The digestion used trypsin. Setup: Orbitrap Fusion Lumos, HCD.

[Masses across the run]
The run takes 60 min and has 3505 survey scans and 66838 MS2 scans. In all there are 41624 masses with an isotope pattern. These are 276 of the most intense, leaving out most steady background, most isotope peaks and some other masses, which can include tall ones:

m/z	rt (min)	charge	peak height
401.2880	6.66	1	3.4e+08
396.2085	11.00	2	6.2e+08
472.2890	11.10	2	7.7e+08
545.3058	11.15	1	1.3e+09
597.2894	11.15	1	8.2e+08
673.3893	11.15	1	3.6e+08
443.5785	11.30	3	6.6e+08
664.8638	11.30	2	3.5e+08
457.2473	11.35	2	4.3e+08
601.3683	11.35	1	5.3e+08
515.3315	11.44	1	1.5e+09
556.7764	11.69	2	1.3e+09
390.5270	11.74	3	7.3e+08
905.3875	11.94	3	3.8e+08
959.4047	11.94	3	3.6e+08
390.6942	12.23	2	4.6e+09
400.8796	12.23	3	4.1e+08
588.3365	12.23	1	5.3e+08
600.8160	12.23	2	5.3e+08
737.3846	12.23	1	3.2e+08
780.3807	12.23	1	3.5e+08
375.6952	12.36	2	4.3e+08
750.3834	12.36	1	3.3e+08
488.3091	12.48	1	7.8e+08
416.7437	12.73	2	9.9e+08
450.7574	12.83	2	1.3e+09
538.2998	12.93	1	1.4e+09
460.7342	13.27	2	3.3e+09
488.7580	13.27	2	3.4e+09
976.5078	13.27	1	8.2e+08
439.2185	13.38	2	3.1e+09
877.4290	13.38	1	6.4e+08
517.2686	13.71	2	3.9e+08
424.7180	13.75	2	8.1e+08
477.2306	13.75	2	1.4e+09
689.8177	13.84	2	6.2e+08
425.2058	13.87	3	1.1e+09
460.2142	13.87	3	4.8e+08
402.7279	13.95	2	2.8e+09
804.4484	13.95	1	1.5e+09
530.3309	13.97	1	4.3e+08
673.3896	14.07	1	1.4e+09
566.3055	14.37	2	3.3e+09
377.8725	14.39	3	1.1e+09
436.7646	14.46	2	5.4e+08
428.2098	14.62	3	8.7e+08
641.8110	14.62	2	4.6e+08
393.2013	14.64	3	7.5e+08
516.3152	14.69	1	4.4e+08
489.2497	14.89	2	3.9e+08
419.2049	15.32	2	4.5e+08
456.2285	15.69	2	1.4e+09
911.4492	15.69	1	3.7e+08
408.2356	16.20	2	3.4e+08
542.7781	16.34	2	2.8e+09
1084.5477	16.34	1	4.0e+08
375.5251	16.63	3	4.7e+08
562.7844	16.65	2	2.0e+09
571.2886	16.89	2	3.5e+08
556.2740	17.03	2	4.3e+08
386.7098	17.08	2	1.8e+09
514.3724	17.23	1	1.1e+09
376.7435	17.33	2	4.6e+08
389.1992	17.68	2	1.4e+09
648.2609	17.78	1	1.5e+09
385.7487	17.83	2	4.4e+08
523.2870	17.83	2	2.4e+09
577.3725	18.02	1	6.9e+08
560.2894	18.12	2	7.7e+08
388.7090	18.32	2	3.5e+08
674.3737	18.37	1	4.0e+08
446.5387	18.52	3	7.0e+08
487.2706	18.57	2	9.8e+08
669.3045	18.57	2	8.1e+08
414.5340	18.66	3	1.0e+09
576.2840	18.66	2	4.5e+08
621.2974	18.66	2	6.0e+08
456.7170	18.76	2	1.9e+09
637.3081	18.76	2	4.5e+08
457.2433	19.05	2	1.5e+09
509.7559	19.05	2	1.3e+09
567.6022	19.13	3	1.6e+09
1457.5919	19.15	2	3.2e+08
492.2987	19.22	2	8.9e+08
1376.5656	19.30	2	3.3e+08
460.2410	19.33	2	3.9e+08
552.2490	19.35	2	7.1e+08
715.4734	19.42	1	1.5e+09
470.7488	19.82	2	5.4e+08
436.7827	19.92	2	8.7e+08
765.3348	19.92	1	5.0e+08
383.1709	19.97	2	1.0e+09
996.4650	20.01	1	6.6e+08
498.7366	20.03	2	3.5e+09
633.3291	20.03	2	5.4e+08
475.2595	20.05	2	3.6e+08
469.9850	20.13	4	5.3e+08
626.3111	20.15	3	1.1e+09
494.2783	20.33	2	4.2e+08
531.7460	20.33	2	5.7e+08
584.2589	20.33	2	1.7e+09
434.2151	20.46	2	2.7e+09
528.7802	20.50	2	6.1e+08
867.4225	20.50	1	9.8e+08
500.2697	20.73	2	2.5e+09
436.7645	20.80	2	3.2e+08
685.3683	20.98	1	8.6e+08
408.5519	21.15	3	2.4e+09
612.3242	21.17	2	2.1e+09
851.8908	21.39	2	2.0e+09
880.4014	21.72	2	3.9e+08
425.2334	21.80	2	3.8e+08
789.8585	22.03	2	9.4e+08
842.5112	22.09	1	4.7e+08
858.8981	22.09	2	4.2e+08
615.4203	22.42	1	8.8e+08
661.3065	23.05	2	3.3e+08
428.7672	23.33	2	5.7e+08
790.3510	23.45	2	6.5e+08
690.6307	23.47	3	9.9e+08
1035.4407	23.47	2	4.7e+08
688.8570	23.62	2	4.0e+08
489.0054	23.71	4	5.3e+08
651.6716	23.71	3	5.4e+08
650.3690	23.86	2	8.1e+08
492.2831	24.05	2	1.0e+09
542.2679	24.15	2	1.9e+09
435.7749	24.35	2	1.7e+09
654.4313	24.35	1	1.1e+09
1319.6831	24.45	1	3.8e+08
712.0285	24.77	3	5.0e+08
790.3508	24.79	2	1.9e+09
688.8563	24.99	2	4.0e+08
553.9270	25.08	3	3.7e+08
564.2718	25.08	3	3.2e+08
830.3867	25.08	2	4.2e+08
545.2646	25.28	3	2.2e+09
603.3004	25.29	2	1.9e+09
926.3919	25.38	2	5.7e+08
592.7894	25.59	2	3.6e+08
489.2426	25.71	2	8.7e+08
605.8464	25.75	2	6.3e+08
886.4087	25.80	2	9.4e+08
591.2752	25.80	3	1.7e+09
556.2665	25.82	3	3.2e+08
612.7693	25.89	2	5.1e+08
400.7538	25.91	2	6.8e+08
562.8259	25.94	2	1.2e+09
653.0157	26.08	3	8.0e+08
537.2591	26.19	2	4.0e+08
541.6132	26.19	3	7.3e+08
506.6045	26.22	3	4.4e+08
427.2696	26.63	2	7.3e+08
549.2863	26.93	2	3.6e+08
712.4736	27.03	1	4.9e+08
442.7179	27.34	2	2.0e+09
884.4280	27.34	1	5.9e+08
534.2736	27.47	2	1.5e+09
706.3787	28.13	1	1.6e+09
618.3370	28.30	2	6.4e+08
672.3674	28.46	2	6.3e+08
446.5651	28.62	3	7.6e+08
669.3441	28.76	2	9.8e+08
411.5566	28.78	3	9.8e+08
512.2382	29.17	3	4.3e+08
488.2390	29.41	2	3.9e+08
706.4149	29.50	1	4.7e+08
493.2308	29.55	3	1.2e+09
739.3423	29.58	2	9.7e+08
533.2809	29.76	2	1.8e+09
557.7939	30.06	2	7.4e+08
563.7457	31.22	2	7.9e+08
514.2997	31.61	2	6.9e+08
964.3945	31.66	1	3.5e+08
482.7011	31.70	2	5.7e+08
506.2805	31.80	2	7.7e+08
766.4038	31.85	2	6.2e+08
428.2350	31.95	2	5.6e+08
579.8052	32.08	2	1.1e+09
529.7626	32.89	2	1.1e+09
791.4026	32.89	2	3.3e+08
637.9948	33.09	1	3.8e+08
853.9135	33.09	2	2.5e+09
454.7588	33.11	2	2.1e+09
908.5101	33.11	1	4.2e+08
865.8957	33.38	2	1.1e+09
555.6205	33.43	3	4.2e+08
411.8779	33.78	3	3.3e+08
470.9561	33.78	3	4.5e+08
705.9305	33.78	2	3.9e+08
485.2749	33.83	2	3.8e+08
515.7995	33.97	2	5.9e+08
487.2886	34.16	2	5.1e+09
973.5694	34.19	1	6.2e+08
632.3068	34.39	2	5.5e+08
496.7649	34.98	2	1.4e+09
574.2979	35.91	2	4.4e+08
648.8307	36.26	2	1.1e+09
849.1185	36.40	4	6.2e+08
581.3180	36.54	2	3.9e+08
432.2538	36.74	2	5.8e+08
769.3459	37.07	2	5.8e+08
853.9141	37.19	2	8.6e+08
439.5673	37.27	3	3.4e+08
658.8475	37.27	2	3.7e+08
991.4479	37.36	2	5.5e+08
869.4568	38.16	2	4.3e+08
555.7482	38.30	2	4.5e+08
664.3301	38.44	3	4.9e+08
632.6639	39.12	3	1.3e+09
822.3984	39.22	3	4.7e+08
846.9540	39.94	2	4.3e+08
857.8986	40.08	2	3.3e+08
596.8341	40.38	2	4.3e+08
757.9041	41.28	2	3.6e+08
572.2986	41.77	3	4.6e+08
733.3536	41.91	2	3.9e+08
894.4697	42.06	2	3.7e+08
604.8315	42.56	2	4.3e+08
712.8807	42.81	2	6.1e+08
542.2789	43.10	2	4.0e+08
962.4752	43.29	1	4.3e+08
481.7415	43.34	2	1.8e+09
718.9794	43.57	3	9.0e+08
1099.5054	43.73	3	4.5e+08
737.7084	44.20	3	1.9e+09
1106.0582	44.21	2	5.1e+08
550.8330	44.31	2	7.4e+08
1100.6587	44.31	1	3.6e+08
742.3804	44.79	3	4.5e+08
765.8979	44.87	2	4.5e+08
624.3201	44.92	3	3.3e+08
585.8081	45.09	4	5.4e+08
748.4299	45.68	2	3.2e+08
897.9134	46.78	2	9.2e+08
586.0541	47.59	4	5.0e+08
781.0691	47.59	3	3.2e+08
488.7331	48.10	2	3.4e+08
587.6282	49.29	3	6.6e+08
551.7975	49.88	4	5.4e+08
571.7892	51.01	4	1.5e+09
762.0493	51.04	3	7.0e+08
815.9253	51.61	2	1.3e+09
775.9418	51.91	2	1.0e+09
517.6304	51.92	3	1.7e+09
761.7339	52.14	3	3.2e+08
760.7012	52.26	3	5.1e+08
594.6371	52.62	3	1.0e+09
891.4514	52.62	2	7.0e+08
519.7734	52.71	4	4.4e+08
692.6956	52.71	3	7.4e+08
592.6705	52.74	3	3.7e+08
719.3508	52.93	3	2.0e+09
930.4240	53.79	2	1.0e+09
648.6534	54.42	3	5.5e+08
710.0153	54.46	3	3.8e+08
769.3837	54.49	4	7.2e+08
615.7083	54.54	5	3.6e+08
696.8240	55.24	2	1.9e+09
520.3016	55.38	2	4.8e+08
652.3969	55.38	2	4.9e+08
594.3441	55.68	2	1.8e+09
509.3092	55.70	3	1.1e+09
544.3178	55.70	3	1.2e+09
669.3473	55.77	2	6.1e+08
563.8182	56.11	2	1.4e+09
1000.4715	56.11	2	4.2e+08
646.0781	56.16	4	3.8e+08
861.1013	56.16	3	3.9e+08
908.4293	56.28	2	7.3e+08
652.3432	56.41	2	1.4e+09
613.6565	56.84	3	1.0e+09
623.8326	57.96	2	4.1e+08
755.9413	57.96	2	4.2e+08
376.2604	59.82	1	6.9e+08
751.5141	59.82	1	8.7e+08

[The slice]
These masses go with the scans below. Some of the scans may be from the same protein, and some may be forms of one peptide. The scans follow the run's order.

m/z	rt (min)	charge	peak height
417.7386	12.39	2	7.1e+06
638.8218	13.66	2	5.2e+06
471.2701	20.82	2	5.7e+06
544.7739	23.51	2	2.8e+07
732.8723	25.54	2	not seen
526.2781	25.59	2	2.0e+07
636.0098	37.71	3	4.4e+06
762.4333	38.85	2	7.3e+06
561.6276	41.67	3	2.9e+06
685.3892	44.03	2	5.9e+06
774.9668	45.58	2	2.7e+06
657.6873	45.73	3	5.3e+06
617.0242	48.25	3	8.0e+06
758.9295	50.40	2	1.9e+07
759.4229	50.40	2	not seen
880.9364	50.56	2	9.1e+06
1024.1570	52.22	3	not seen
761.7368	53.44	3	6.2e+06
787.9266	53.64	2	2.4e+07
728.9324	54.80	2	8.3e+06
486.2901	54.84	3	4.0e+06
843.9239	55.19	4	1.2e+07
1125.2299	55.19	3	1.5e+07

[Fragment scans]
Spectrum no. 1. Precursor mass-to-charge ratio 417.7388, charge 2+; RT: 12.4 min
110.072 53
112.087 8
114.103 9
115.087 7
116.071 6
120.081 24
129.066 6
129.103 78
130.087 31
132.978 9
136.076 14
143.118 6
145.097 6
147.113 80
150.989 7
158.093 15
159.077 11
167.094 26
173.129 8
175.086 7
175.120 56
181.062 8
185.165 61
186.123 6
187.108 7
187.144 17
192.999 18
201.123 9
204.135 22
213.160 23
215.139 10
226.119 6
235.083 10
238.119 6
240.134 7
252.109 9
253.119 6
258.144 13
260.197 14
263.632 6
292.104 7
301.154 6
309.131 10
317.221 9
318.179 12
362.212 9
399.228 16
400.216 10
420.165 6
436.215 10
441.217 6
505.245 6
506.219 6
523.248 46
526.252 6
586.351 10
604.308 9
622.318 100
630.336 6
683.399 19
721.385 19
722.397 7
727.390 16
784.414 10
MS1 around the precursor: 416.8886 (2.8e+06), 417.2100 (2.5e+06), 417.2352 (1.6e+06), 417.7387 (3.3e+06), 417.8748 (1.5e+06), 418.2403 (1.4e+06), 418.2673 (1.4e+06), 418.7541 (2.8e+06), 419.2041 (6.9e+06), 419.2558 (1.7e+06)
Ions assigned: 622.318 [y(6)] | 185.165 [a(2)] | 175.120 [y(1)] | 523.248 [y(5)] | 213.160 [b(2)] | 721.385 [y(7)] | 158.093 [y(1)-NH3] | 436.215 [y(4)] | 604.308 [y(6)-H2O] | 112.087 [immonium R-NH3] | 253.119 [y(5)-H2O 2+] | 506.219 [y(5)-NH3]
Hits: {"IVVSSSSR": "high, 99%"}

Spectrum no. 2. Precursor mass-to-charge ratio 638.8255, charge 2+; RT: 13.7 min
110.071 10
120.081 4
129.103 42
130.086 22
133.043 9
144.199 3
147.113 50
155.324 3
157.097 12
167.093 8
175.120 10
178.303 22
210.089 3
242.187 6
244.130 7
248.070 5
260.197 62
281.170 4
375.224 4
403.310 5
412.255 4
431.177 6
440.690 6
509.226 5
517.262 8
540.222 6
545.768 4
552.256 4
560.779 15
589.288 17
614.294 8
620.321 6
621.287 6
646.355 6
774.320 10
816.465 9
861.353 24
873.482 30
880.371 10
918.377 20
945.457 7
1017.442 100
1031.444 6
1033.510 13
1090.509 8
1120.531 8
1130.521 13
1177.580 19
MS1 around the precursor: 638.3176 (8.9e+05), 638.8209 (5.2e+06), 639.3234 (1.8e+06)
Ions assigned: none made
Hits: unidentified

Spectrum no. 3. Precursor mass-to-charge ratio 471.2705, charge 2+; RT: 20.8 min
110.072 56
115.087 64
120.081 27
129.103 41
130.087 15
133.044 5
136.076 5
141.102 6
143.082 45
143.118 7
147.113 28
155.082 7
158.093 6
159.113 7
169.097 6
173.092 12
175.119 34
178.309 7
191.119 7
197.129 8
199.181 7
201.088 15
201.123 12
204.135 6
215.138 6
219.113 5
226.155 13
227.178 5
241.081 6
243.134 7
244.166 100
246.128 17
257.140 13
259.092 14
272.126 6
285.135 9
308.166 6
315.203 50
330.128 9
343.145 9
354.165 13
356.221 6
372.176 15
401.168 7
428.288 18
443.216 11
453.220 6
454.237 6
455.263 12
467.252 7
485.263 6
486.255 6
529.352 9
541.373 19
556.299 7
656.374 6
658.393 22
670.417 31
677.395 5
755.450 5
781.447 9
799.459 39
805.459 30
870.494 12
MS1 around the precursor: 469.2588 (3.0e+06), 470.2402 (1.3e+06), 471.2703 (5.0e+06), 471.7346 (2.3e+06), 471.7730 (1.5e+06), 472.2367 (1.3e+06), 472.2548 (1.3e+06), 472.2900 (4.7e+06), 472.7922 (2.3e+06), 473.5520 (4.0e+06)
Ions assigned: 244.166 [y(2)] | 115.087 [a(2)] | 315.203 [y(3)] | 143.082 [b(2)] | 129.103 [y(1)-H2O] | 799.459 [y(7)] | 670.417 [y(6)] | 147.113 [y(1)] | 541.373 [y(5)] | 428.288 [y(4)] | 130.087 [y(1)-NH3] | 201.088 [internal AE] | 372.176 [internal EEL] | 259.092 [internal EE] | 226.155 [y(2)-H2O] | 354.165 [internal EEL-H2O] | 173.092 [internal AE-CO] | 870.494 [y(8)] | 443.216 [internal AEEL] | 330.128 [internal AEE] | 781.447 [y(7)-H2O] | 401.168 [b(4)] | 243.134 [internal EL] | 199.181 [internal LL-CO] | 272.126 [b(3)] | 169.097 [internal AP] | 241.081 [internal EE-H2O] | 485.263 [internal EELL] | 141.102 [internal AP-CO] | 215.138 [internal EL-CO] | 356.221 [internal ELL] | 227.178 [internal LL]
Hits: {"AAEELLAPK": "high, 99%"}

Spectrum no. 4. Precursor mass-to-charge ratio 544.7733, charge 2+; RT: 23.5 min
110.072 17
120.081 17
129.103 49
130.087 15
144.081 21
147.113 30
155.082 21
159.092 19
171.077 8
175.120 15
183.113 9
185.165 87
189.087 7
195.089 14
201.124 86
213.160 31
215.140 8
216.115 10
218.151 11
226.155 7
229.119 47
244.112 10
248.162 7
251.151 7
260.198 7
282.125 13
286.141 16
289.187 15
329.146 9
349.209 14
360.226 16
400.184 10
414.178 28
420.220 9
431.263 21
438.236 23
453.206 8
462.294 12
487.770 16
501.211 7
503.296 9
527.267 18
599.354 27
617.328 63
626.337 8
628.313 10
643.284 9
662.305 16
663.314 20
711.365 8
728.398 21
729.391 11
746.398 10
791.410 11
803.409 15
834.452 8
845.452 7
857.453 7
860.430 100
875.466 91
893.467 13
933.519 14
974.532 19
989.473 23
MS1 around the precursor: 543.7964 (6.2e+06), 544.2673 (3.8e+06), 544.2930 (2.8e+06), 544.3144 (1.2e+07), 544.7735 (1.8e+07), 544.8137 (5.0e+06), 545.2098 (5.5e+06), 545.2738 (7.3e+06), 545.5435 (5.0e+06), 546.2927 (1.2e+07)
Ions assigned: 860.430 [y(9)] | 201.124 [a(2)] | 617.328 [y(7)] | 129.103 [y(1)-H2O] | 229.119 [b(2)] | 147.113 [y(1)] | 989.473 [y(10)] | 431.263 [y(5)] | 159.092 [immonium W] | 286.141 [b(3)] | 360.226 [y(4)] | 130.087 [y(1)-NH3] | 289.187 [y(3)] | 803.409 [y(8)] | 218.151 [y(2)] | 329.146 [internal ADAA]
Hits: {"VEGWADAAAAK": "high, 99%"}
Likely also present: IVFEHITTK (2+), giving 213.160 [b(2)] | 248.162 [y(2)] | 349.209 [y(3)] | 462.294 [y(4)] | 599.354 [y(5)] | 728.398 [y(6)] | 875.466 [y(7)] | 974.532 [y(8)]

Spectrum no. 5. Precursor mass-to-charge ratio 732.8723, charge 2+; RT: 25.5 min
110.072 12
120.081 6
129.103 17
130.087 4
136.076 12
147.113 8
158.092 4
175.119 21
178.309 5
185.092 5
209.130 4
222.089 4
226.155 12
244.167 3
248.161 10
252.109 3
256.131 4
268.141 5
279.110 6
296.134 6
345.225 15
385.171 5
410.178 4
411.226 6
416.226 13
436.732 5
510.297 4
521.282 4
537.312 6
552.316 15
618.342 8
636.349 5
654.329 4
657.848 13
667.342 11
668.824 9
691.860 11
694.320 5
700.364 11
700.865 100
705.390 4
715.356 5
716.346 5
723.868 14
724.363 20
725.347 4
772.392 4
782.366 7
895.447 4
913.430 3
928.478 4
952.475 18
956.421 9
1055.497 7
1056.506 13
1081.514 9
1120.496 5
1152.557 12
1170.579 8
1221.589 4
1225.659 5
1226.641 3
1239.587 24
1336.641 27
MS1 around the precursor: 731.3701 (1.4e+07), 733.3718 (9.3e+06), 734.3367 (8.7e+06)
Ions assigned: 1336.641 [y(12)] | 1239.587 [y(11)] | 175.119 [y(1)] | 724.363 [precursor-NH3 2+] | 952.475 [y(8)] | 552.316 [y(4)] | 723.868 [precursor-H2O 2+] | 1152.557 [y(10)] | 136.076 [immonium Y] | 226.155 [b(2)] | 667.342 [y(5)] | 668.824 [y(12) 2+] | 1081.514 [y(9)] | 782.366 [y(6)] | 385.171 [internal PSAE] | 895.447 [y(7)] | 256.131 [internal PSA] | 209.130 [b(2)-NH3] | 158.092 [y(1)-NH3] | 913.430 [b(9)]
Hits: {"KPSAEGLDDITYR": "high, 99%"}

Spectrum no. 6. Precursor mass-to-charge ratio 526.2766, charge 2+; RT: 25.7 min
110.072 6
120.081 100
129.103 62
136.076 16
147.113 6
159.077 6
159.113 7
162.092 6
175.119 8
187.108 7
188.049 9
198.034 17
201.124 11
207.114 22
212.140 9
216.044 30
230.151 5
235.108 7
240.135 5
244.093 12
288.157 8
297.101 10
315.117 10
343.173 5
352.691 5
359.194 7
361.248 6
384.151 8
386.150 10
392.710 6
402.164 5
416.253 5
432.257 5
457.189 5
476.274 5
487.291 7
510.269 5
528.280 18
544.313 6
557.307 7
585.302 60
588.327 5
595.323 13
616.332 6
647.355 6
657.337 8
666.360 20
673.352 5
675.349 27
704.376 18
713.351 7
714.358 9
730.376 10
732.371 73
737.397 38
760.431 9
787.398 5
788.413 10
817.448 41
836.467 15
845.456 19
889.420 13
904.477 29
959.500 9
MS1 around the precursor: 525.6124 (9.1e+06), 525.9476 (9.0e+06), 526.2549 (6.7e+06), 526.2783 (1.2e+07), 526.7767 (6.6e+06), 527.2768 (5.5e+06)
Ions assigned: 120.081 [immonium F] | 129.103 [y(1)-H2O] | 817.448 [y(8)] | 904.477 [y(9)] | 207.114 [a(2)] | 760.431 [y(7)] | 235.108 [b(2)] | 147.113 [y(1)] | 361.248 [y(3)] | 476.274 [y(4)]
Hits: {"FSGGNLDTLK": "high, 99%"}

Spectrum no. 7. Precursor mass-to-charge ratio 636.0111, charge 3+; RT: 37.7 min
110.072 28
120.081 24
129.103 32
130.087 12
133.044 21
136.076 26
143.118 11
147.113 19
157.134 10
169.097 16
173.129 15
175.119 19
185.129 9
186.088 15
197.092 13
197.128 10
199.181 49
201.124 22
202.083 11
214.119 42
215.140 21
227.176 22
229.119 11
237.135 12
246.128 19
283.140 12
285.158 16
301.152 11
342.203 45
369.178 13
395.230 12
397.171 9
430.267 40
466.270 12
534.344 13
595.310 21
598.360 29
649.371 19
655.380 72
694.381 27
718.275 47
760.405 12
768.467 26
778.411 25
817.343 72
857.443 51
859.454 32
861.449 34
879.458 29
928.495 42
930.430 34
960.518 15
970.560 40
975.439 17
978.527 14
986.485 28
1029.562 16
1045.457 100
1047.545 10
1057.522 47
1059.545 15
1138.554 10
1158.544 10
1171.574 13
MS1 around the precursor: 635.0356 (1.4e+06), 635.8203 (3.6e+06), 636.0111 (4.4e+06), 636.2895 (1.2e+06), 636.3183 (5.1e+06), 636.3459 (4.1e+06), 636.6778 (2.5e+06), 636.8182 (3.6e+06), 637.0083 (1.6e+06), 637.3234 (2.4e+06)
Ions assigned: 655.380 [y(7)] | 928.495 [y(9)] | 430.267 [y(4)] | 861.449 [b(8)-H2O] | 129.103 [y(1)-H2O] | 598.360 [y(6)] | 879.458 [b(8)] | 110.072 [immonium H] | 768.467 [y(8)] | 778.411 [b(7)] | 133.044 [immonium C(cam)] | 147.113 [y(1)] | 649.371 [b(6)] | 960.518 [b(9)-H2O] | 978.527 [b(9)] | 534.344 [b(5)] | 760.405 [b(7)-H2O] | 237.135 [b(2)] | 130.087 [y(1)-NH3] | 1138.554 [b(10)]
Hits: {"HVLLADETVC[Carbamidomethyl]IGPAPSVK": "high, 99%"}
Likely also present: VNAEYVEAFTK (2+), giving 214.119 [b(2)] | 285.158 [b(3)] | 395.230 [y(3)] | 466.270 [y(4)] | 595.310 [y(5)] | 694.381 [y(6)] | 857.443 [y(7)] | 986.485 [y(8)] | 1057.522 [y(9)]

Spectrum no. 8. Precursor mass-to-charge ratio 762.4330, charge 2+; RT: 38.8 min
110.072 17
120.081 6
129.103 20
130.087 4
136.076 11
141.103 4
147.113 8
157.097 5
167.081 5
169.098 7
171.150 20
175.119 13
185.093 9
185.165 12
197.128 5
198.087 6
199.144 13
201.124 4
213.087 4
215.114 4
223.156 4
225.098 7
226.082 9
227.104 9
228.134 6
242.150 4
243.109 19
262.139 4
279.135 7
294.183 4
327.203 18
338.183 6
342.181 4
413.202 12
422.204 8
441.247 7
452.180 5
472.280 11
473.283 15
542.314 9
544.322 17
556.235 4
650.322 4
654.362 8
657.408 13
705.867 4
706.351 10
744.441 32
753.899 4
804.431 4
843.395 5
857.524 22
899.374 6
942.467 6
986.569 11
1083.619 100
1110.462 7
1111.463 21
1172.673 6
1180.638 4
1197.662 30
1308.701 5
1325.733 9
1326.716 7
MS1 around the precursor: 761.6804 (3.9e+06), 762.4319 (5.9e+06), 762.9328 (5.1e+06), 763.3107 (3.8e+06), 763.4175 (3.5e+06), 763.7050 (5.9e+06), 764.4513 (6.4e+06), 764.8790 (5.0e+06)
Ions assigned: 1083.619 [y(11)] | 744.441 [y(8)] | 1197.662 [y(12)] | 857.524 [y(9)] | 171.150 [a(2)] | 243.109 [internal QN] | 327.203 [b(3)] | 544.322 [y(6)] | 473.283 [y(5)] | 199.144 [b(2)] | 175.119 [y(1)] | 657.408 [y(7)] | 986.569 [y(10)] | 542.314 [y(11) 2+] | 227.104 [internal PE] | 1325.733 [y(13)] | 654.362 [y(13)-H2O 2+] | 441.247 [b(4)] | 228.134 [internal VQ] | 1308.701 [y(13)-NH3] | 242.150 [internal LAG] | 1180.638 [y(12)-NH3] | 342.181 [internal VQN] | 215.114 [internal QN-CO] | 201.124 [internal LS] | 650.322 [b(6)-NH3]
Hits: {"VVQNPELSLAGGAIR": "high, 99%"}

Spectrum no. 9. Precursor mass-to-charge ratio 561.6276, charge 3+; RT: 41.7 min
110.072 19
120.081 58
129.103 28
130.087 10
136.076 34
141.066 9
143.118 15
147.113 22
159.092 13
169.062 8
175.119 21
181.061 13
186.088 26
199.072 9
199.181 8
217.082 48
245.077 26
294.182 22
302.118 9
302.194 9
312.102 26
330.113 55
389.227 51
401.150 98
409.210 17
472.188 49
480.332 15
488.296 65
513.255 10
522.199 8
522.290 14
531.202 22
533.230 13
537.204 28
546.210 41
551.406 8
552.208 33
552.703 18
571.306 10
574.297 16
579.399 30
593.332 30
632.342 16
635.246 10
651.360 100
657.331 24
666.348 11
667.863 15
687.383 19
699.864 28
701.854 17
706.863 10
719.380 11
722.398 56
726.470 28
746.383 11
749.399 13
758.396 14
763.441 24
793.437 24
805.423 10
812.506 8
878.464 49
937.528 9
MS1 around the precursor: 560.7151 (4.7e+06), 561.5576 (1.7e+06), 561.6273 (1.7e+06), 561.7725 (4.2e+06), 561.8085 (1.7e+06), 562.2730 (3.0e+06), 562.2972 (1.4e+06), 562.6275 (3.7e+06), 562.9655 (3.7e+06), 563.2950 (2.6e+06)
Ions assigned: 699.864 [y(13) 2+] | 186.088 [b(2)] | 175.119 [y(1)] | 110.072 [immonium H] | 687.383 [y(7)] | 574.297 [y(6)] | 667.863 [y(13)-CH4SO 2+] | 749.399 [y(14) 2+] | 937.528 [y(9)] | 169.062 [b(2)-NH3]
Hits: {"ANVSQVM[Oxidation]HIIGDVAGR": "fairly high, 90%"}

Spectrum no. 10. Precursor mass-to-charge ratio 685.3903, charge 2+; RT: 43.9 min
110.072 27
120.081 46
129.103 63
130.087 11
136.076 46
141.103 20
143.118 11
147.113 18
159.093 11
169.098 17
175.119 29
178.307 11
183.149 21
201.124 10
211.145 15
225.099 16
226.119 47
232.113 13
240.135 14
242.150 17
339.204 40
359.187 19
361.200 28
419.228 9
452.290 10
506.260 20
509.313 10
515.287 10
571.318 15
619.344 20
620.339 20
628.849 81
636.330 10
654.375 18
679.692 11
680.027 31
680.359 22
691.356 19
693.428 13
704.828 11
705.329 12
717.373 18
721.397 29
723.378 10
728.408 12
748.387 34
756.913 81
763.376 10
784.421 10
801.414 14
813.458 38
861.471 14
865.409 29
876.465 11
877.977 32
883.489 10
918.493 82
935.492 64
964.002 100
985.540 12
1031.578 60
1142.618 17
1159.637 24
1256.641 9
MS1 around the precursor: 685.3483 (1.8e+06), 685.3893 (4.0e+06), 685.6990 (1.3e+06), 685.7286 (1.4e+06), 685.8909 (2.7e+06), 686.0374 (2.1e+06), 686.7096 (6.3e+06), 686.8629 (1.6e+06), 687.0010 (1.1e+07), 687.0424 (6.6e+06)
Ions assigned: 918.493 [y(10)] | 628.849 [y(13) 2+] | 129.103 [y(1)-H2O] | 1031.578 [y(11)] | 339.204 [b(3)] | 748.387 [y(8)] | 1159.637 [y(12)] | 183.149 [a(2)] | 506.260 [y(6)] | 620.339 [y(13)-NH3 2+] | 619.344 [y(7)] | 147.113 [y(1)] | 1142.618 [y(12)-NH3] | 571.318 [y(12)-H2O 2+] | 211.145 [b(2)] | 861.471 [y(9)] | 130.087 [y(1)-NH3] | 452.290 [b(4)] | 509.313 [b(5)] | 419.228 [y(5)]
Hits: {"LPQLGIELSGAGSK": "high, 99%"}

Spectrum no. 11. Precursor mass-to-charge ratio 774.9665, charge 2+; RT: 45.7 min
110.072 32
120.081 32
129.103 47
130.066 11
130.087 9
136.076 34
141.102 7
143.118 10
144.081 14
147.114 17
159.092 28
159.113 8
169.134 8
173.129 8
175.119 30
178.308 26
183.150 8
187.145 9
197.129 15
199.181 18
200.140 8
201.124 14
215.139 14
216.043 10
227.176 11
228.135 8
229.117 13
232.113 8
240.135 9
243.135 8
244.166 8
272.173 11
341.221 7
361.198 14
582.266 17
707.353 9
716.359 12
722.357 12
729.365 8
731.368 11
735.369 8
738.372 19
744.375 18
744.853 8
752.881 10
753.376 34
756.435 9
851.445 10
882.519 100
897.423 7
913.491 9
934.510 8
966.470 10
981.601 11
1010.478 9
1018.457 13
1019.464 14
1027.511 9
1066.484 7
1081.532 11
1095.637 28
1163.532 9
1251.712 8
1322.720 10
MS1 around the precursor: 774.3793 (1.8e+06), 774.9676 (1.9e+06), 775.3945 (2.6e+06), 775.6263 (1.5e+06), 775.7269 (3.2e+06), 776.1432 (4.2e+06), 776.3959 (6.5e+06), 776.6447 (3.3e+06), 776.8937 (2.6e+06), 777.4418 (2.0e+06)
Ions assigned: 882.519 [y(9)] | 175.119 [y(1)] | 1095.637 [y(11)] | 199.181 [a(2)] | 227.176 [b(2)] | 981.601 [y(10)] | 228.135 [internal AGV] | 1251.712 [y(13)] | 341.221 [internal LAGV]
Hits: {"LLAGVNVPVQVGGGIR": "fairly high, 85%"}

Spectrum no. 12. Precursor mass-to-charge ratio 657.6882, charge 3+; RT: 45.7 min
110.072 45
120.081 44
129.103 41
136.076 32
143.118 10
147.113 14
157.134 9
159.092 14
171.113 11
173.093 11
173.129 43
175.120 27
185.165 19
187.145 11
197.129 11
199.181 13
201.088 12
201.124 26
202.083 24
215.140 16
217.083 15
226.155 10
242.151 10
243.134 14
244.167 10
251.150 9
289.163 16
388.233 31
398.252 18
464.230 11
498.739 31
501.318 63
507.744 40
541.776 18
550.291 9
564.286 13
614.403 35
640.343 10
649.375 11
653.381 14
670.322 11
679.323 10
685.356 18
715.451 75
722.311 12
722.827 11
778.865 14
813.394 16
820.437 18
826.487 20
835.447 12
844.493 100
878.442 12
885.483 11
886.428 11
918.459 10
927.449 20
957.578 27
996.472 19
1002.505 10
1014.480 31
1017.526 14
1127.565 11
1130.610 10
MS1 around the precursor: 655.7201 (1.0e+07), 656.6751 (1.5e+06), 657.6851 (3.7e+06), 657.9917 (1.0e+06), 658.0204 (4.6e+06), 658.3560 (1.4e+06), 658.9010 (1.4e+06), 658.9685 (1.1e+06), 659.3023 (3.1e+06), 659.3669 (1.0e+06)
Ions assigned: 844.493 [y(7)] | 715.451 [y(6)] | 501.318 [y(4)] | 173.129 [internal SL-CO] | 507.744 [b(9) 2+] | 614.403 [y(5)] | 388.233 [y(3)] | 498.739 [b(9)-H2O 2+] | 1014.480 [b(9)] | 957.578 [y(8)] | 175.120 [y(1)] | 201.124 [internal SL] | 202.083 [internal NS] | 826.487 [y(7)-H2O] | 927.449 [b(8)] | 996.472 [b(9)-H2O] | 398.252 [b(3)] | 289.163 [y(2)] | 215.140 [internal TL] | 653.381 [b(6)] | 243.134 [internal LE] | 564.286 [b(10) 2+] | 464.230 [b(8) 2+] | 1127.565 [b(10)] | 197.129 [internal TL-H2O] | 670.322 [b(12)-H2O 2+] | 187.145 [internal TL-CO] | 242.151 [b(2)]
Hits: {"IQRPSAC[Carbamidomethyl]NSLETLLVNR": "high, 99%"}

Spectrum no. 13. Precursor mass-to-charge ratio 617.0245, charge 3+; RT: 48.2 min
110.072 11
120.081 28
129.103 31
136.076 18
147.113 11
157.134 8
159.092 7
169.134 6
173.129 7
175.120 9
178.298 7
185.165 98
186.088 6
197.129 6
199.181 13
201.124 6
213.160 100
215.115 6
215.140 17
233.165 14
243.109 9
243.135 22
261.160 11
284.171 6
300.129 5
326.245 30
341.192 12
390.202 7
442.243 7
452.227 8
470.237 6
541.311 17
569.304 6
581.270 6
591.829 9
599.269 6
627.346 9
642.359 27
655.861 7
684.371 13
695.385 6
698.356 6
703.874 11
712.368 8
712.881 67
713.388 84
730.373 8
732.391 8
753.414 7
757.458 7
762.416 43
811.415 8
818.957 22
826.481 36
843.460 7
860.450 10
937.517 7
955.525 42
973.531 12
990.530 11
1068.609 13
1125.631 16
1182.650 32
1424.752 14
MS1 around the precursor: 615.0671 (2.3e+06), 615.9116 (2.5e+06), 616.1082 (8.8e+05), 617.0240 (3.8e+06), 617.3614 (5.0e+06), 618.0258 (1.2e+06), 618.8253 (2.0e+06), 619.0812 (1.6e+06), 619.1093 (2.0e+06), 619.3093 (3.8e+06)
Ions assigned: 213.160 [b(2)] | 185.165 [a(2)] | 713.388 [y(16) 2+ M+1] | 712.881 [y(16) 2+] | 762.416 [y(17) 2+] | 955.525 [y(9)] | 826.481 [y(8)] | 1182.650 [y(12)] | 129.103 [y(1)-H2O] | 326.245 [b(3)] | 642.359 [y(6)] | 243.135 [internal LE] | 818.957 [y(18) 2+] | 541.311 [y(5)] | 215.140 [internal LE-CO] | 1125.631 [y(11)] | 1424.752 [y(16)] | 684.371 [y(15) 2+] | 1068.609 [y(10)] | 341.192 [y(3)] | 110.072 [immonium H] | 703.874 [y(16)-H2O 2+] | 147.113 [y(1)] | 243.109 [internal GGGA] | 591.829 [y(12) 2+] | 627.346 [y(13) 2+] | 655.861 [y(14) 2+] | 753.414 [y(17)-H2O 2+] | 937.517 [y(9)-H2O] | 173.129 [internal SL-CO] | 284.171 [y(2)] | 201.124 [internal SL] | 186.088 [internal GGA] | 695.385 [y(7)-H2O]
Hits: {"IVIVGGGAGGLELATSLGHK": "high, 99%"}

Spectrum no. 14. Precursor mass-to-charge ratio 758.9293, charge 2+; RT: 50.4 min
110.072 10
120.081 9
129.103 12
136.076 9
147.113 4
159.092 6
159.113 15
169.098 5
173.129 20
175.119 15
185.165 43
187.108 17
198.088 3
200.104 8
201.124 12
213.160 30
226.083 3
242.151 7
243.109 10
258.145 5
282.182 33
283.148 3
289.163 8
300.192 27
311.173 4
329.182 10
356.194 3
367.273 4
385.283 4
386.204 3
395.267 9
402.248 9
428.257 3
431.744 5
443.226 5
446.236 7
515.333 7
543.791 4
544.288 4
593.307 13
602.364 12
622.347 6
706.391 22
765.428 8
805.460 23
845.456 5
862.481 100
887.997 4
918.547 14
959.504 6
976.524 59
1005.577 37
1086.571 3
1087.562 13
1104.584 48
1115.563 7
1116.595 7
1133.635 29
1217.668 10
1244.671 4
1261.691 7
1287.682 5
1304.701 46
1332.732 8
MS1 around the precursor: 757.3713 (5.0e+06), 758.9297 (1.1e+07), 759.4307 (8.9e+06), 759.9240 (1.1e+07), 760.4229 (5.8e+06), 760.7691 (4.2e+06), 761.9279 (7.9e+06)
Ions assigned: 862.481 [y(7)] | 976.524 [y(8)] | 1104.584 [y(9)] | 1304.701 [y(11)] | 185.165 [a(2)] | 282.182 [b(3)-H2O] | 213.160 [b(2)] | 300.192 [b(3)] | 173.129 [internal SI-CO] | 187.108 [internal VS] | 175.119 [y(1)] | 159.113 [internal VS-CO] | 1087.562 [y(9)-NH3] | 602.364 [y(5)] | 201.124 [internal SI] | 1217.668 [y(10)] | 329.182 [internal SIQ] | 243.109 [internal QN] | 136.076 [immonium Y] | 402.248 [y(3)] | 395.267 [b(4)-H2O] | 765.428 [y(6)] | 289.163 [y(2)] | 242.151 [internal IQ] | 515.333 [y(4)] | 959.504 [y(8)-NH3] | 845.456 [y(7)-NH3] | 169.098 [internal VS-H2O] | 443.226 [internal SIQN] | 1287.682 [y(11)-NH3] | 431.744 [y(7) 2+] | 544.288 [y(9)-NH3 2+] | 543.791 [y(9)-H2O 2+] | 311.173 [internal SIQ-H2O] | 356.194 [internal IQN] | 1086.571 [y(9)-H2O]
Hits: {"IVSIQNPYSLLNR": "high, 99%"}

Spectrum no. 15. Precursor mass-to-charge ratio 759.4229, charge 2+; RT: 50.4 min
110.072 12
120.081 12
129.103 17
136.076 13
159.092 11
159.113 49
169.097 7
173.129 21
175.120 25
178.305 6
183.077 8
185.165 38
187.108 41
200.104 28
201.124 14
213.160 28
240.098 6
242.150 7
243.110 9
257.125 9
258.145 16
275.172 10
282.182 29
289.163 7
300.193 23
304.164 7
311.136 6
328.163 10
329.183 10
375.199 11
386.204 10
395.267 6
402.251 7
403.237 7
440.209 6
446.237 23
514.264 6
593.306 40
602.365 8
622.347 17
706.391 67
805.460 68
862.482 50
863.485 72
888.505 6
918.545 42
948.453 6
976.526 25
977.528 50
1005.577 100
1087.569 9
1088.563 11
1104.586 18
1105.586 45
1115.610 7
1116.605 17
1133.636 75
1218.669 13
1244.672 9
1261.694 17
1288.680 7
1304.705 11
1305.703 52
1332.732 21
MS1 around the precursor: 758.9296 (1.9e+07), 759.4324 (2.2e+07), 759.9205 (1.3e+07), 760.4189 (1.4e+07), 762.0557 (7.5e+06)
Compared with scan 14, this peptide measures about 0.99 Da heavier. The peaks in common include scan 14's b(2), b(3), y(1), y(2), y(3), y(5), y(7) and y(8). Moved by the same mass: that scan's y(10) to 1218.669, y(11) to 1305.703.
Ions assigned: 1305.703 [y(11)] | 862.482 [y(7)] | 185.165 [a(2)] | 282.182 [b(3)-H2O] | 213.160 [b(2)] | 175.120 [y(1)] | 976.526 [y(8)] | 300.193 [b(3)] | 1116.605 [b(10)] | 136.076 [immonium Y] | 1218.669 [y(10)] | 1088.563 [y(9)-H2O M+1] | 1087.569 [y(9)-H2O] | 602.365 [y(5)] | 402.251 [y(3)] | 289.163 [y(2)] | 395.267 [b(4)-H2O]
Hits: {"IVSIQ[Deamidated]NPYSLLNR": "fairly high, 95%"}

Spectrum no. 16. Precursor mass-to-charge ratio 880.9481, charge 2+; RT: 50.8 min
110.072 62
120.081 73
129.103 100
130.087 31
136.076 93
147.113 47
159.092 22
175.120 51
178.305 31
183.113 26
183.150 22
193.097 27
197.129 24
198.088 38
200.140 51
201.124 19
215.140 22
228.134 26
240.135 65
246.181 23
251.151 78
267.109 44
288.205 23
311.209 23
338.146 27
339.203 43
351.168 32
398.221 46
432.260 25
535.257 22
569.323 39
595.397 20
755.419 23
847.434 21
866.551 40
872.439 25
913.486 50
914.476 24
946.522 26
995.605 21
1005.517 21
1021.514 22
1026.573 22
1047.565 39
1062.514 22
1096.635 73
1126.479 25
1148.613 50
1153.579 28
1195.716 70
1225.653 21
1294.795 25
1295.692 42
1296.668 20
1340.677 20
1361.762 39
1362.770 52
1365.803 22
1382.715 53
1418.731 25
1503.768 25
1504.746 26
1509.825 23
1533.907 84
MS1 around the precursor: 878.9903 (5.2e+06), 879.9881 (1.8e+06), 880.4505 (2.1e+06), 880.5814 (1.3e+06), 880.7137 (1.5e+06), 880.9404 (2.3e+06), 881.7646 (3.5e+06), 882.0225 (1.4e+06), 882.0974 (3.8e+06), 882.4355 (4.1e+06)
Ions assigned: 129.103 [y(1)-H2O] | 136.076 [immonium Y] | 120.081 [immonium F] | 240.135 [b(2)-NH3] | 913.486 [y(8)] | 147.113 [y(1)] | 130.087 [y(1)-NH3] | 1503.768 [y(13)] | 755.419 [y(6)] | 246.181 [y(2)] | 535.257 [b(4)] | 1026.573 [y(9)] | 1225.653 [y(11)] | 847.434 [b(7)] | 1005.517 [b(9)] | 1340.677 [y(12)]
Hits: {"KQYDQAISAFQSFVK selected as M+1": "medium, 80%"}

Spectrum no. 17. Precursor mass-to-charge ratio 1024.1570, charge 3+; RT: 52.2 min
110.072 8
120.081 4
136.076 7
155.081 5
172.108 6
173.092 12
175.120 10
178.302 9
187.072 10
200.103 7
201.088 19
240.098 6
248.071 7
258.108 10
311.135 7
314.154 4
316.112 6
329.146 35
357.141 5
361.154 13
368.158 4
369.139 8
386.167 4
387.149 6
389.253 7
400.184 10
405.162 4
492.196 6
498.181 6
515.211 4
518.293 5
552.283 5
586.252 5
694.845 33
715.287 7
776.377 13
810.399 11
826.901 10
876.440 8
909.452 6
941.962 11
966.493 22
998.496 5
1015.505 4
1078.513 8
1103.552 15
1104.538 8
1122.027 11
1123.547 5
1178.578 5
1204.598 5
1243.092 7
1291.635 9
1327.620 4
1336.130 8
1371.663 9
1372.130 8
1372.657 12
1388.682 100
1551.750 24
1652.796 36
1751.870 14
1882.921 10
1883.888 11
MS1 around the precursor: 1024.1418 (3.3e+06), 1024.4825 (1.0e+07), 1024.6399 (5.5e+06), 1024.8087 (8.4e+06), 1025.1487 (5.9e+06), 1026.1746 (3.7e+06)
Ions assigned: 1388.682 [y(12)] | 1652.796 [y(14)] | 329.146 [b(3)] | 694.845 [y(12) 2+] | 1551.750 [y(13)] | 966.493 [y(8)] | 201.088 [b(2)] | 1103.552 [y(9)] | 1751.870 [y(15)] | 361.154 [internal LSC[Carbamidomethyl]] | 776.377 [y(13) 2+] | 173.092 [a(2)] | 1122.027 [y(19) 2+] | 810.399 [y(6)] | 941.962 [y(16) 2+] | 1882.921 [y(16)] | 258.108 [internal EQ] | 400.184 [b(4)] | 175.120 [y(1)] | 187.072 [internal GE] | 826.901 [y(14) 2+] | 1371.663 [y(24) 2+] | 1291.635 [y(11)] | 1078.513 [y(18) 2+] | 110.072 [immonium H] | 876.440 [y(15) 2+] | 1336.130 [y(23) 2+] | 311.135 [b(3)-H2O] | 715.287 [b(7)] | 136.076 [immonium Y] | 389.253 [y(3)] | 200.103 [internal QA] | 248.071 [internal SC[Carbamidomethyl]] | 1243.092 [y(21) 2+] | 387.149 [internal AGEE] | 316.112 [internal GEE] | 492.196 [internal SC[Carbamidomethyl]IM] | 240.098 [internal EQ-H2O] | 172.108 [internal QA-CO] | 552.283 [y(9) 2+] | 586.252 [b(6)] | 998.496 [y(17) 2+] | 1204.598 [y(10)] | 1178.578 [y(20) 2+] | 518.293 [y(4)] | 405.162 [internal C[Carbamidomethyl]IM] | 386.167 [internal EQAG] | 1327.620 [y(23)-NH3 2+]
Hits: {"AEQAGEELSC[Carbamidomethyl]IMVTYPSTHGVYEETIR": "fairly high, 90%"}

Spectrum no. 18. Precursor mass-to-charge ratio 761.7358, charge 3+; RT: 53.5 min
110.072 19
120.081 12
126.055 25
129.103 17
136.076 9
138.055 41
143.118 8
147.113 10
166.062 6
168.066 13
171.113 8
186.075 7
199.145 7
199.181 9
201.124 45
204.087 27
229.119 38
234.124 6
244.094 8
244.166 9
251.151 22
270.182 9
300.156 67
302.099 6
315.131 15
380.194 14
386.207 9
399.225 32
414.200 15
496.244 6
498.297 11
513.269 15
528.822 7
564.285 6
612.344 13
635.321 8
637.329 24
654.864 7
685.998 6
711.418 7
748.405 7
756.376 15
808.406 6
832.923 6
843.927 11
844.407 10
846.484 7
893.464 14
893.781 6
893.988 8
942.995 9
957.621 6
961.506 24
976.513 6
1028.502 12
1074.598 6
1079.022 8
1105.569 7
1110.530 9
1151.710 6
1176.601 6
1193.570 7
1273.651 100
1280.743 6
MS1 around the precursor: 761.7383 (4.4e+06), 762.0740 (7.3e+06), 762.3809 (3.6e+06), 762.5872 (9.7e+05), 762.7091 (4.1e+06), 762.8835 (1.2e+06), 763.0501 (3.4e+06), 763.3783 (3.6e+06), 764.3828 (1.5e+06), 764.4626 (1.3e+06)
Ions assigned: 1273.651 [y(11)] | 300.156 [b(3)] | 201.124 [a(2)] | 229.119 [b(2)] | 399.225 [b(4)] | 637.329 [y(11) 2+] | 129.103 [y(1)-H2O] | 414.200 [internal VAEN] | 315.131 [internal AEN] | 893.464 [y(16) 2+] | 498.297 [b(5)] | 843.927 [y(15) 2+] | 147.113 [y(1)] | 270.182 [internal AVV] | 942.995 [y(17) 2+] | 244.094 [internal EN] | 171.113 [internal AV] | 143.118 [internal AV-CO] | 635.321 [y(5)] | 748.405 [y(6)] | 1105.569 [y(9)] | 199.145 [internal VV] | 808.406 [y(14) 2+] | 564.285 [y(4)] | 976.513 [y(8)] | 1176.601 [y(10)]
Hits: {"DIAVVVAENVPAEDILAEC[Carbamidomethyl]KK": "high, 99%"}

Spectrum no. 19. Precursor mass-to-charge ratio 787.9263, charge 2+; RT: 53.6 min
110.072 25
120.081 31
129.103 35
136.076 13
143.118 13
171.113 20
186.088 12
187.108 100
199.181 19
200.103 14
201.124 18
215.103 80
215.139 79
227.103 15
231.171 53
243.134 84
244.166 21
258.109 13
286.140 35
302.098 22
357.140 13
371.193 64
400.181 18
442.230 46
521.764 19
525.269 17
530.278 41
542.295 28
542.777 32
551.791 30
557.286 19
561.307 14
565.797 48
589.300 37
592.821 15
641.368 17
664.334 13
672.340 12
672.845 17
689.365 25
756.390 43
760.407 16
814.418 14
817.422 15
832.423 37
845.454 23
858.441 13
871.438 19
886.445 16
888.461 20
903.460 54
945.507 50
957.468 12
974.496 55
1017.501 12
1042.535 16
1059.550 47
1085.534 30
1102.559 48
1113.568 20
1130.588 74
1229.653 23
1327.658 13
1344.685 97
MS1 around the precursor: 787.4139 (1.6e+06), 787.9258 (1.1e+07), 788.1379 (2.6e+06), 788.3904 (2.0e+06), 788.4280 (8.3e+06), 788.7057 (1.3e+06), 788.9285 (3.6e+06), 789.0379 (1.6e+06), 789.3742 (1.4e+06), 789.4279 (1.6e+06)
Ions assigned: 187.108 [internal VD-CO] | 1344.685 [b(12)] | 243.134 [b(2)] | 215.103 [internal VD] | 215.139 [a(2)] | 1130.588 [b(10)] | 371.193 [b(3)] | 231.171 [y(2)] | 945.507 [b(8)] | 565.797 [b(10) 2+] | 1059.550 [b(9)] | 442.230 [b(4)] | 530.278 [b(9) 2+] | 832.423 [b(7)] | 589.300 [b(5)] | 286.140 [internal AVD] | 120.081 [immonium F] | 1229.653 [b(11)] | 171.113 [internal AV] | 1113.568 [b(10)-NH3] | 521.764 [b(9)-NH3 2+] | 557.286 [b(10)-NH3 2+] | 400.181 [internal NAVD] | 672.845 [b(12) 2+] | 814.418 [b(7)-H2O] | 200.103 [internal QA] | 561.307 [a(5)] | 143.118 [internal AV-CO] | 1327.658 [b(12)-NH3] | 258.109 [internal EQ] | 664.334 [b(12)-NH3 2+] | 186.088 [internal NA]
Hits: {"LEQAFKDLNAVDVL": "high, 99%"}

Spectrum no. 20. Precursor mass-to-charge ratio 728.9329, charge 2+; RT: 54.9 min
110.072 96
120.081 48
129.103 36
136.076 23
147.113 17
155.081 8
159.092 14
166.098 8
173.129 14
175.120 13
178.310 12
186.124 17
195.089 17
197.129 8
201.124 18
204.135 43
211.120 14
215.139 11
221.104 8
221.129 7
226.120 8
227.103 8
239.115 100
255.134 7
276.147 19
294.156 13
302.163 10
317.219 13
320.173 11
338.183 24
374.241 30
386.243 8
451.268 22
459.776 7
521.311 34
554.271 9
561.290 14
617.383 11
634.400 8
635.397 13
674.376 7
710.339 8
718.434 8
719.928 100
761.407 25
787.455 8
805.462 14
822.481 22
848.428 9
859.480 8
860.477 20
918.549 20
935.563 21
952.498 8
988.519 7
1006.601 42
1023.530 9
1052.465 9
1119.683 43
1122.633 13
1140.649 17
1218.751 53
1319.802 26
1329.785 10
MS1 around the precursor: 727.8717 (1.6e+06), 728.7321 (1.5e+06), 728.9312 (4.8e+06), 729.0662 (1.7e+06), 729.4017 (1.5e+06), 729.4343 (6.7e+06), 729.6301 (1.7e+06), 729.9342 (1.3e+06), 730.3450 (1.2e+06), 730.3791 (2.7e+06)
Ions assigned: 239.115 [b(2)] | 719.928 [precursor-H2O 2+] | 110.072 [immonium H] | 1218.751 [y(12)] | 120.081 [immonium F] | 204.135 [y(2)] | 1119.683 [y(11)] | 1006.601 [y(10)] | 129.103 [y(1)-H2O] | 521.311 [y(5)] | 374.241 [y(4)] | 1319.802 [y(13)] | 338.183 [b(3)] | 451.268 [b(4)] | 822.481 [y(8)] | 935.563 [y(9)] | 918.549 [b(9)-H2O] | 201.124 [internal TV] | 1140.649 [b(11)] | 147.113 [y(1)] | 186.124 [y(2)-H2O] | 173.129 [internal TV-CO] | 805.462 [b(8)-H2O] | 211.120 [a(2)] | 1122.633 [b(11)-H2O] | 317.219 [y(3)] | 635.397 [b(6)] | 320.173 [b(3)-H2O] | 215.139 [internal LT] | 617.383 [b(6)-H2O] | 718.434 [b(7)-H2O] | 221.104 [b(2)-H2O] | 634.400 [y(6)] | 197.129 [internal LT-H2O] | 459.776 [b(9)-H2O 2+]
Hits: {"HTVIALTSIFGIGK": "high, 99%"}

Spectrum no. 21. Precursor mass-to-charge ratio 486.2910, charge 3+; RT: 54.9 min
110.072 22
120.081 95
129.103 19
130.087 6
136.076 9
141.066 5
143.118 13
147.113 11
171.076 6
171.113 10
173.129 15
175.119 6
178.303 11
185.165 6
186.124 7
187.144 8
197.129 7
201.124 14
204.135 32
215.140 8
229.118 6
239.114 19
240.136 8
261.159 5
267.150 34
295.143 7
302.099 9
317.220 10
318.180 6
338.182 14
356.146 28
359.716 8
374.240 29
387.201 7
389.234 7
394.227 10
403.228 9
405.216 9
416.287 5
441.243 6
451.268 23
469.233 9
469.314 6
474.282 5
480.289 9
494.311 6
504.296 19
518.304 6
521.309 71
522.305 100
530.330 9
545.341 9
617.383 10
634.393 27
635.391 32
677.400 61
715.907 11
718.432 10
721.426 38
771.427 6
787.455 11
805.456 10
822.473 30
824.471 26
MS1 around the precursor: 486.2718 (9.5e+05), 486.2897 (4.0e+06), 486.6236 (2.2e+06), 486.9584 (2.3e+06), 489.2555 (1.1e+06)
The same neutral mass as scan 20, at another charge and at about the same time. Shared peaks include that scan's b(6), y(1), y(2), y(3), y(4), y(5), y(6) and y(8).
Ions assigned: 522.305 [b(5)] | 120.081 [immonium F] | 521.309 [y(5)] | 721.426 [y(7)] | 204.135 [y(2)] | 635.391 [b(6)] | 822.473 [y(8)] | 374.240 [y(4)] | 634.393 [y(6)] | 451.268 [b(4)] | 110.072 [immonium H] | 129.103 [y(1)-H2O] | 239.114 [b(2)] | 504.296 [b(5)-H2O] | 173.129 [internal TV-CO] | 201.124 [internal TV] | 338.182 [b(3)] | 143.118 [internal GI-CO] | 147.113 [y(1)] | 617.383 [b(6)-H2O] | 805.456 [b(8)-H2O] | 718.432 [b(7)-H2O] | 171.113 [internal GI] | 317.220 [y(3)] | 480.289 [precursor-H2O 3+] | 405.216 [internal SIFG] | 403.228 [b(8)-H2O 2+] | 359.716 [b(7)-H2O 2+] | 215.140 [internal LT] | 187.144 [internal LT-CO] | 186.124 [y(2)-H2O] | 197.129 [internal LT-H2O] | 494.311 [a(5)] | 318.180 [internal IFG] | 130.087 [y(1)-NH3] | 261.159 [y(5) 2+]
Hits: {"HTVIALTSIFGIGK": "high, 99%"}
Likely also present: FFFNLGVK (2+), giving 295.143 [b(2)] | 416.287 [y(4)] | 530.330 [y(5)] | 677.400 [y(6)] | 824.471 [y(7)]

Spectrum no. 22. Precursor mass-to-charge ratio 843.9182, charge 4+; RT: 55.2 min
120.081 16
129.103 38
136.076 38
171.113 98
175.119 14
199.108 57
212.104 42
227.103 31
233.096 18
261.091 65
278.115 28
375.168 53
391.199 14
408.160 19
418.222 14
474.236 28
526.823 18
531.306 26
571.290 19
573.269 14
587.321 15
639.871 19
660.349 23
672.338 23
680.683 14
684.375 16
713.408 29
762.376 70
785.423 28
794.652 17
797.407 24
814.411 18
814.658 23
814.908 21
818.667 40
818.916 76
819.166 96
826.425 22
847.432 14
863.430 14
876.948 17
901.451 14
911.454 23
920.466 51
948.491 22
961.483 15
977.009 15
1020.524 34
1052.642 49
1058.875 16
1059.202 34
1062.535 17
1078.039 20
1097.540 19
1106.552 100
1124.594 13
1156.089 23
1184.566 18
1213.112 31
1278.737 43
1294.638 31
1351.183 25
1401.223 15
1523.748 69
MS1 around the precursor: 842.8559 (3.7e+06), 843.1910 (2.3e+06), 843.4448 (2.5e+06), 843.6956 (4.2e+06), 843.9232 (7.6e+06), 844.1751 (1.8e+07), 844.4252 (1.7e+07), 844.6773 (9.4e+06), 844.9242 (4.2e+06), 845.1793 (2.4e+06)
Ions assigned: 1106.552 [y(19) 2+] | 171.113 [a(2)] | 819.166 [y(28) 4+ M+2] | 818.916 [y(28) 4+ M+1] | 762.376 [y(12) 2+] | 1523.748 [y(12)] | 199.108 [b(2)] | 375.168 [internal PNY] | 920.466 [y(15) 2+] | 212.104 [internal PN] | 818.667 [y(28) 4+] | 136.076 [immonium Y] | 1059.202 [y(27) 3+ M+1] | 1020.524 [y(17) 2+] | 1294.638 [y(22) 2+] | 227.103 [internal PE] | 1213.112 [y(21) 2+] | 474.236 [internal PNYV] | 785.423 [b(7)] | 278.115 [internal NY] | 531.306 [y(4)] | 1351.183 [y(23) 2+] | 797.407 [y(6)] | 660.349 [y(5)] | 1156.089 [y(20) 2+] | 672.338 [b(6)] | 911.454 [y(7)] | 948.491 [b(8)] | 826.425 [y(13) 2+] | 1078.039 [y(18) 2+] | 571.290 [internal PPNYV] | 1097.540 [y(8)] | 1184.566 [y(9)] | 876.948 [y(14) 2+] | 1062.535 [b(9)] | 684.375 [internal PPNYVL] | 1058.875 [y(27) 3+] | 587.321 [internal PNYVL] | 977.009 [y(16) 2+] | 418.222 [y(3)] | 680.683 [y(17) 3+] | 573.269 [b(5)] | 863.430 [y(22) 3+] | 391.199 [internal LYN] | 175.119 [y(1)]
Hits: {"TPPNYVLYNVGDSLSTKPELSWNHELGWR": "fairly high, 90%"}

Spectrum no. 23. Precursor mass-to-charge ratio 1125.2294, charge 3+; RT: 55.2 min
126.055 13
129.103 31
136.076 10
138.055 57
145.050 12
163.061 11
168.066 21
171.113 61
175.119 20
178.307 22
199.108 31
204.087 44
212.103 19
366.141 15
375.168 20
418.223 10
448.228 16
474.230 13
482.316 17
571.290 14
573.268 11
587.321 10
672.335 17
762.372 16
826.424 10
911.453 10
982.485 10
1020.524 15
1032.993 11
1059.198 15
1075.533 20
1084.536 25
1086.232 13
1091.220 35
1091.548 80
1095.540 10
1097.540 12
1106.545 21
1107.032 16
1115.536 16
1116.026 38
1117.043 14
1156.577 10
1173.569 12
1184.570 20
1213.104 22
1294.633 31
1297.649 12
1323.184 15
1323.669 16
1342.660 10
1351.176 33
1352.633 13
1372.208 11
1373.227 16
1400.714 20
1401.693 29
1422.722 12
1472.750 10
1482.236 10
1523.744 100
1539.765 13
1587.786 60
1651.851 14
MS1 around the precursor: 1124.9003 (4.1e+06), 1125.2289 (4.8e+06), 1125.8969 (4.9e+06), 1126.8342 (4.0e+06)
Ions assigned: 1523.744 [y(12)] | 1091.548 [y(28) 3+ M+1] | 171.113 [a(2)] | 1587.786 [y(27) 2+] | 1091.220 [y(28) 3+] | 1351.176 [y(23) 2+] | 199.108 [b(2)] | 1294.633 [y(22) 2+] | 1213.104 [y(21) 2+] | 1106.545 [y(19) 2+] | 1400.714 [y(24) 2+] | 1184.570 [y(9)] | 375.168 [internal PNY] | 175.119 [y(1)] | 212.103 [internal PN] | 672.335 [b(6)] | 762.372 [y(12) 2+] | 1020.524 [y(17) 2+] | 1651.851 [y(13)] | 571.290 [internal PPNYV] | 1297.649 [y(10)] | 1097.540 [y(8)] | 573.268 [b(5)] | 1482.236 [y(25) 2+] | 826.424 [y(13) 2+] | 136.076 [immonium Y] | 1342.660 [y(23)-NH3 2+] | 418.223 [y(3)] | 911.453 [y(7)] | 587.321 [internal PNYVL]
Hits: {"TPPNYVLYNVGDSLSTKPELSWNHELGWR selected as M+1": "high, 99%"}

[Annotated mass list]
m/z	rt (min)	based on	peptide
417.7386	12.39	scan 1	IVVSSSSR
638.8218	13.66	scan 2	unknown
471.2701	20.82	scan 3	AAEELLAPK
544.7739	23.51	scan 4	VEGWADAAAAK
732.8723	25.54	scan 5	KPSAEGLDDITYR
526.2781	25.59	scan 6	FSGGNLDTLK
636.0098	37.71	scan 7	HVLLADETVC[Carbamidomethyl]IGPAPSVK
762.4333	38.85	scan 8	VVQNPELSLAGGAIR
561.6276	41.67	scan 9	ANVSQVM[Oxidation]HIIGDVAGR
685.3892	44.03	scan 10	LPQLGIELSGAGSK
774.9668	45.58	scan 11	LLAGVNVPVQVGGGIR
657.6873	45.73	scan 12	IQRPSAC[Carbamidomethyl]NSLETLLVNR
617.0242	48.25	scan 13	IVIVGGGAGGLELATSLGHK
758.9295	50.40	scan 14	IVSIQNPYSLLNR
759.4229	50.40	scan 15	IVSIQ[Deamidated]NPYSLLNR
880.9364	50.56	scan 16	KQYDQAISAFQSFVK selected as M+1 (uncertain)
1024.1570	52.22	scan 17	AEQAGEELSC[Carbamidomethyl]IMVTYPSTHGVYEETIR
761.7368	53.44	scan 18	DIAVVVAENVPAEDILAEC[Carbamidomethyl]KK
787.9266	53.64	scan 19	LEQAFKDLNAVDVL
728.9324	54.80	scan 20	HTVIALTSIFGIGK
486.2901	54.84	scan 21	HTVIALTSIFGIGK
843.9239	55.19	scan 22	TPPNYVLYNVGDSLSTKPELSWNHELGWR
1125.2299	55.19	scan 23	TPPNYVLYNVGDSLSTKPELSWNHELGWR selected as M+1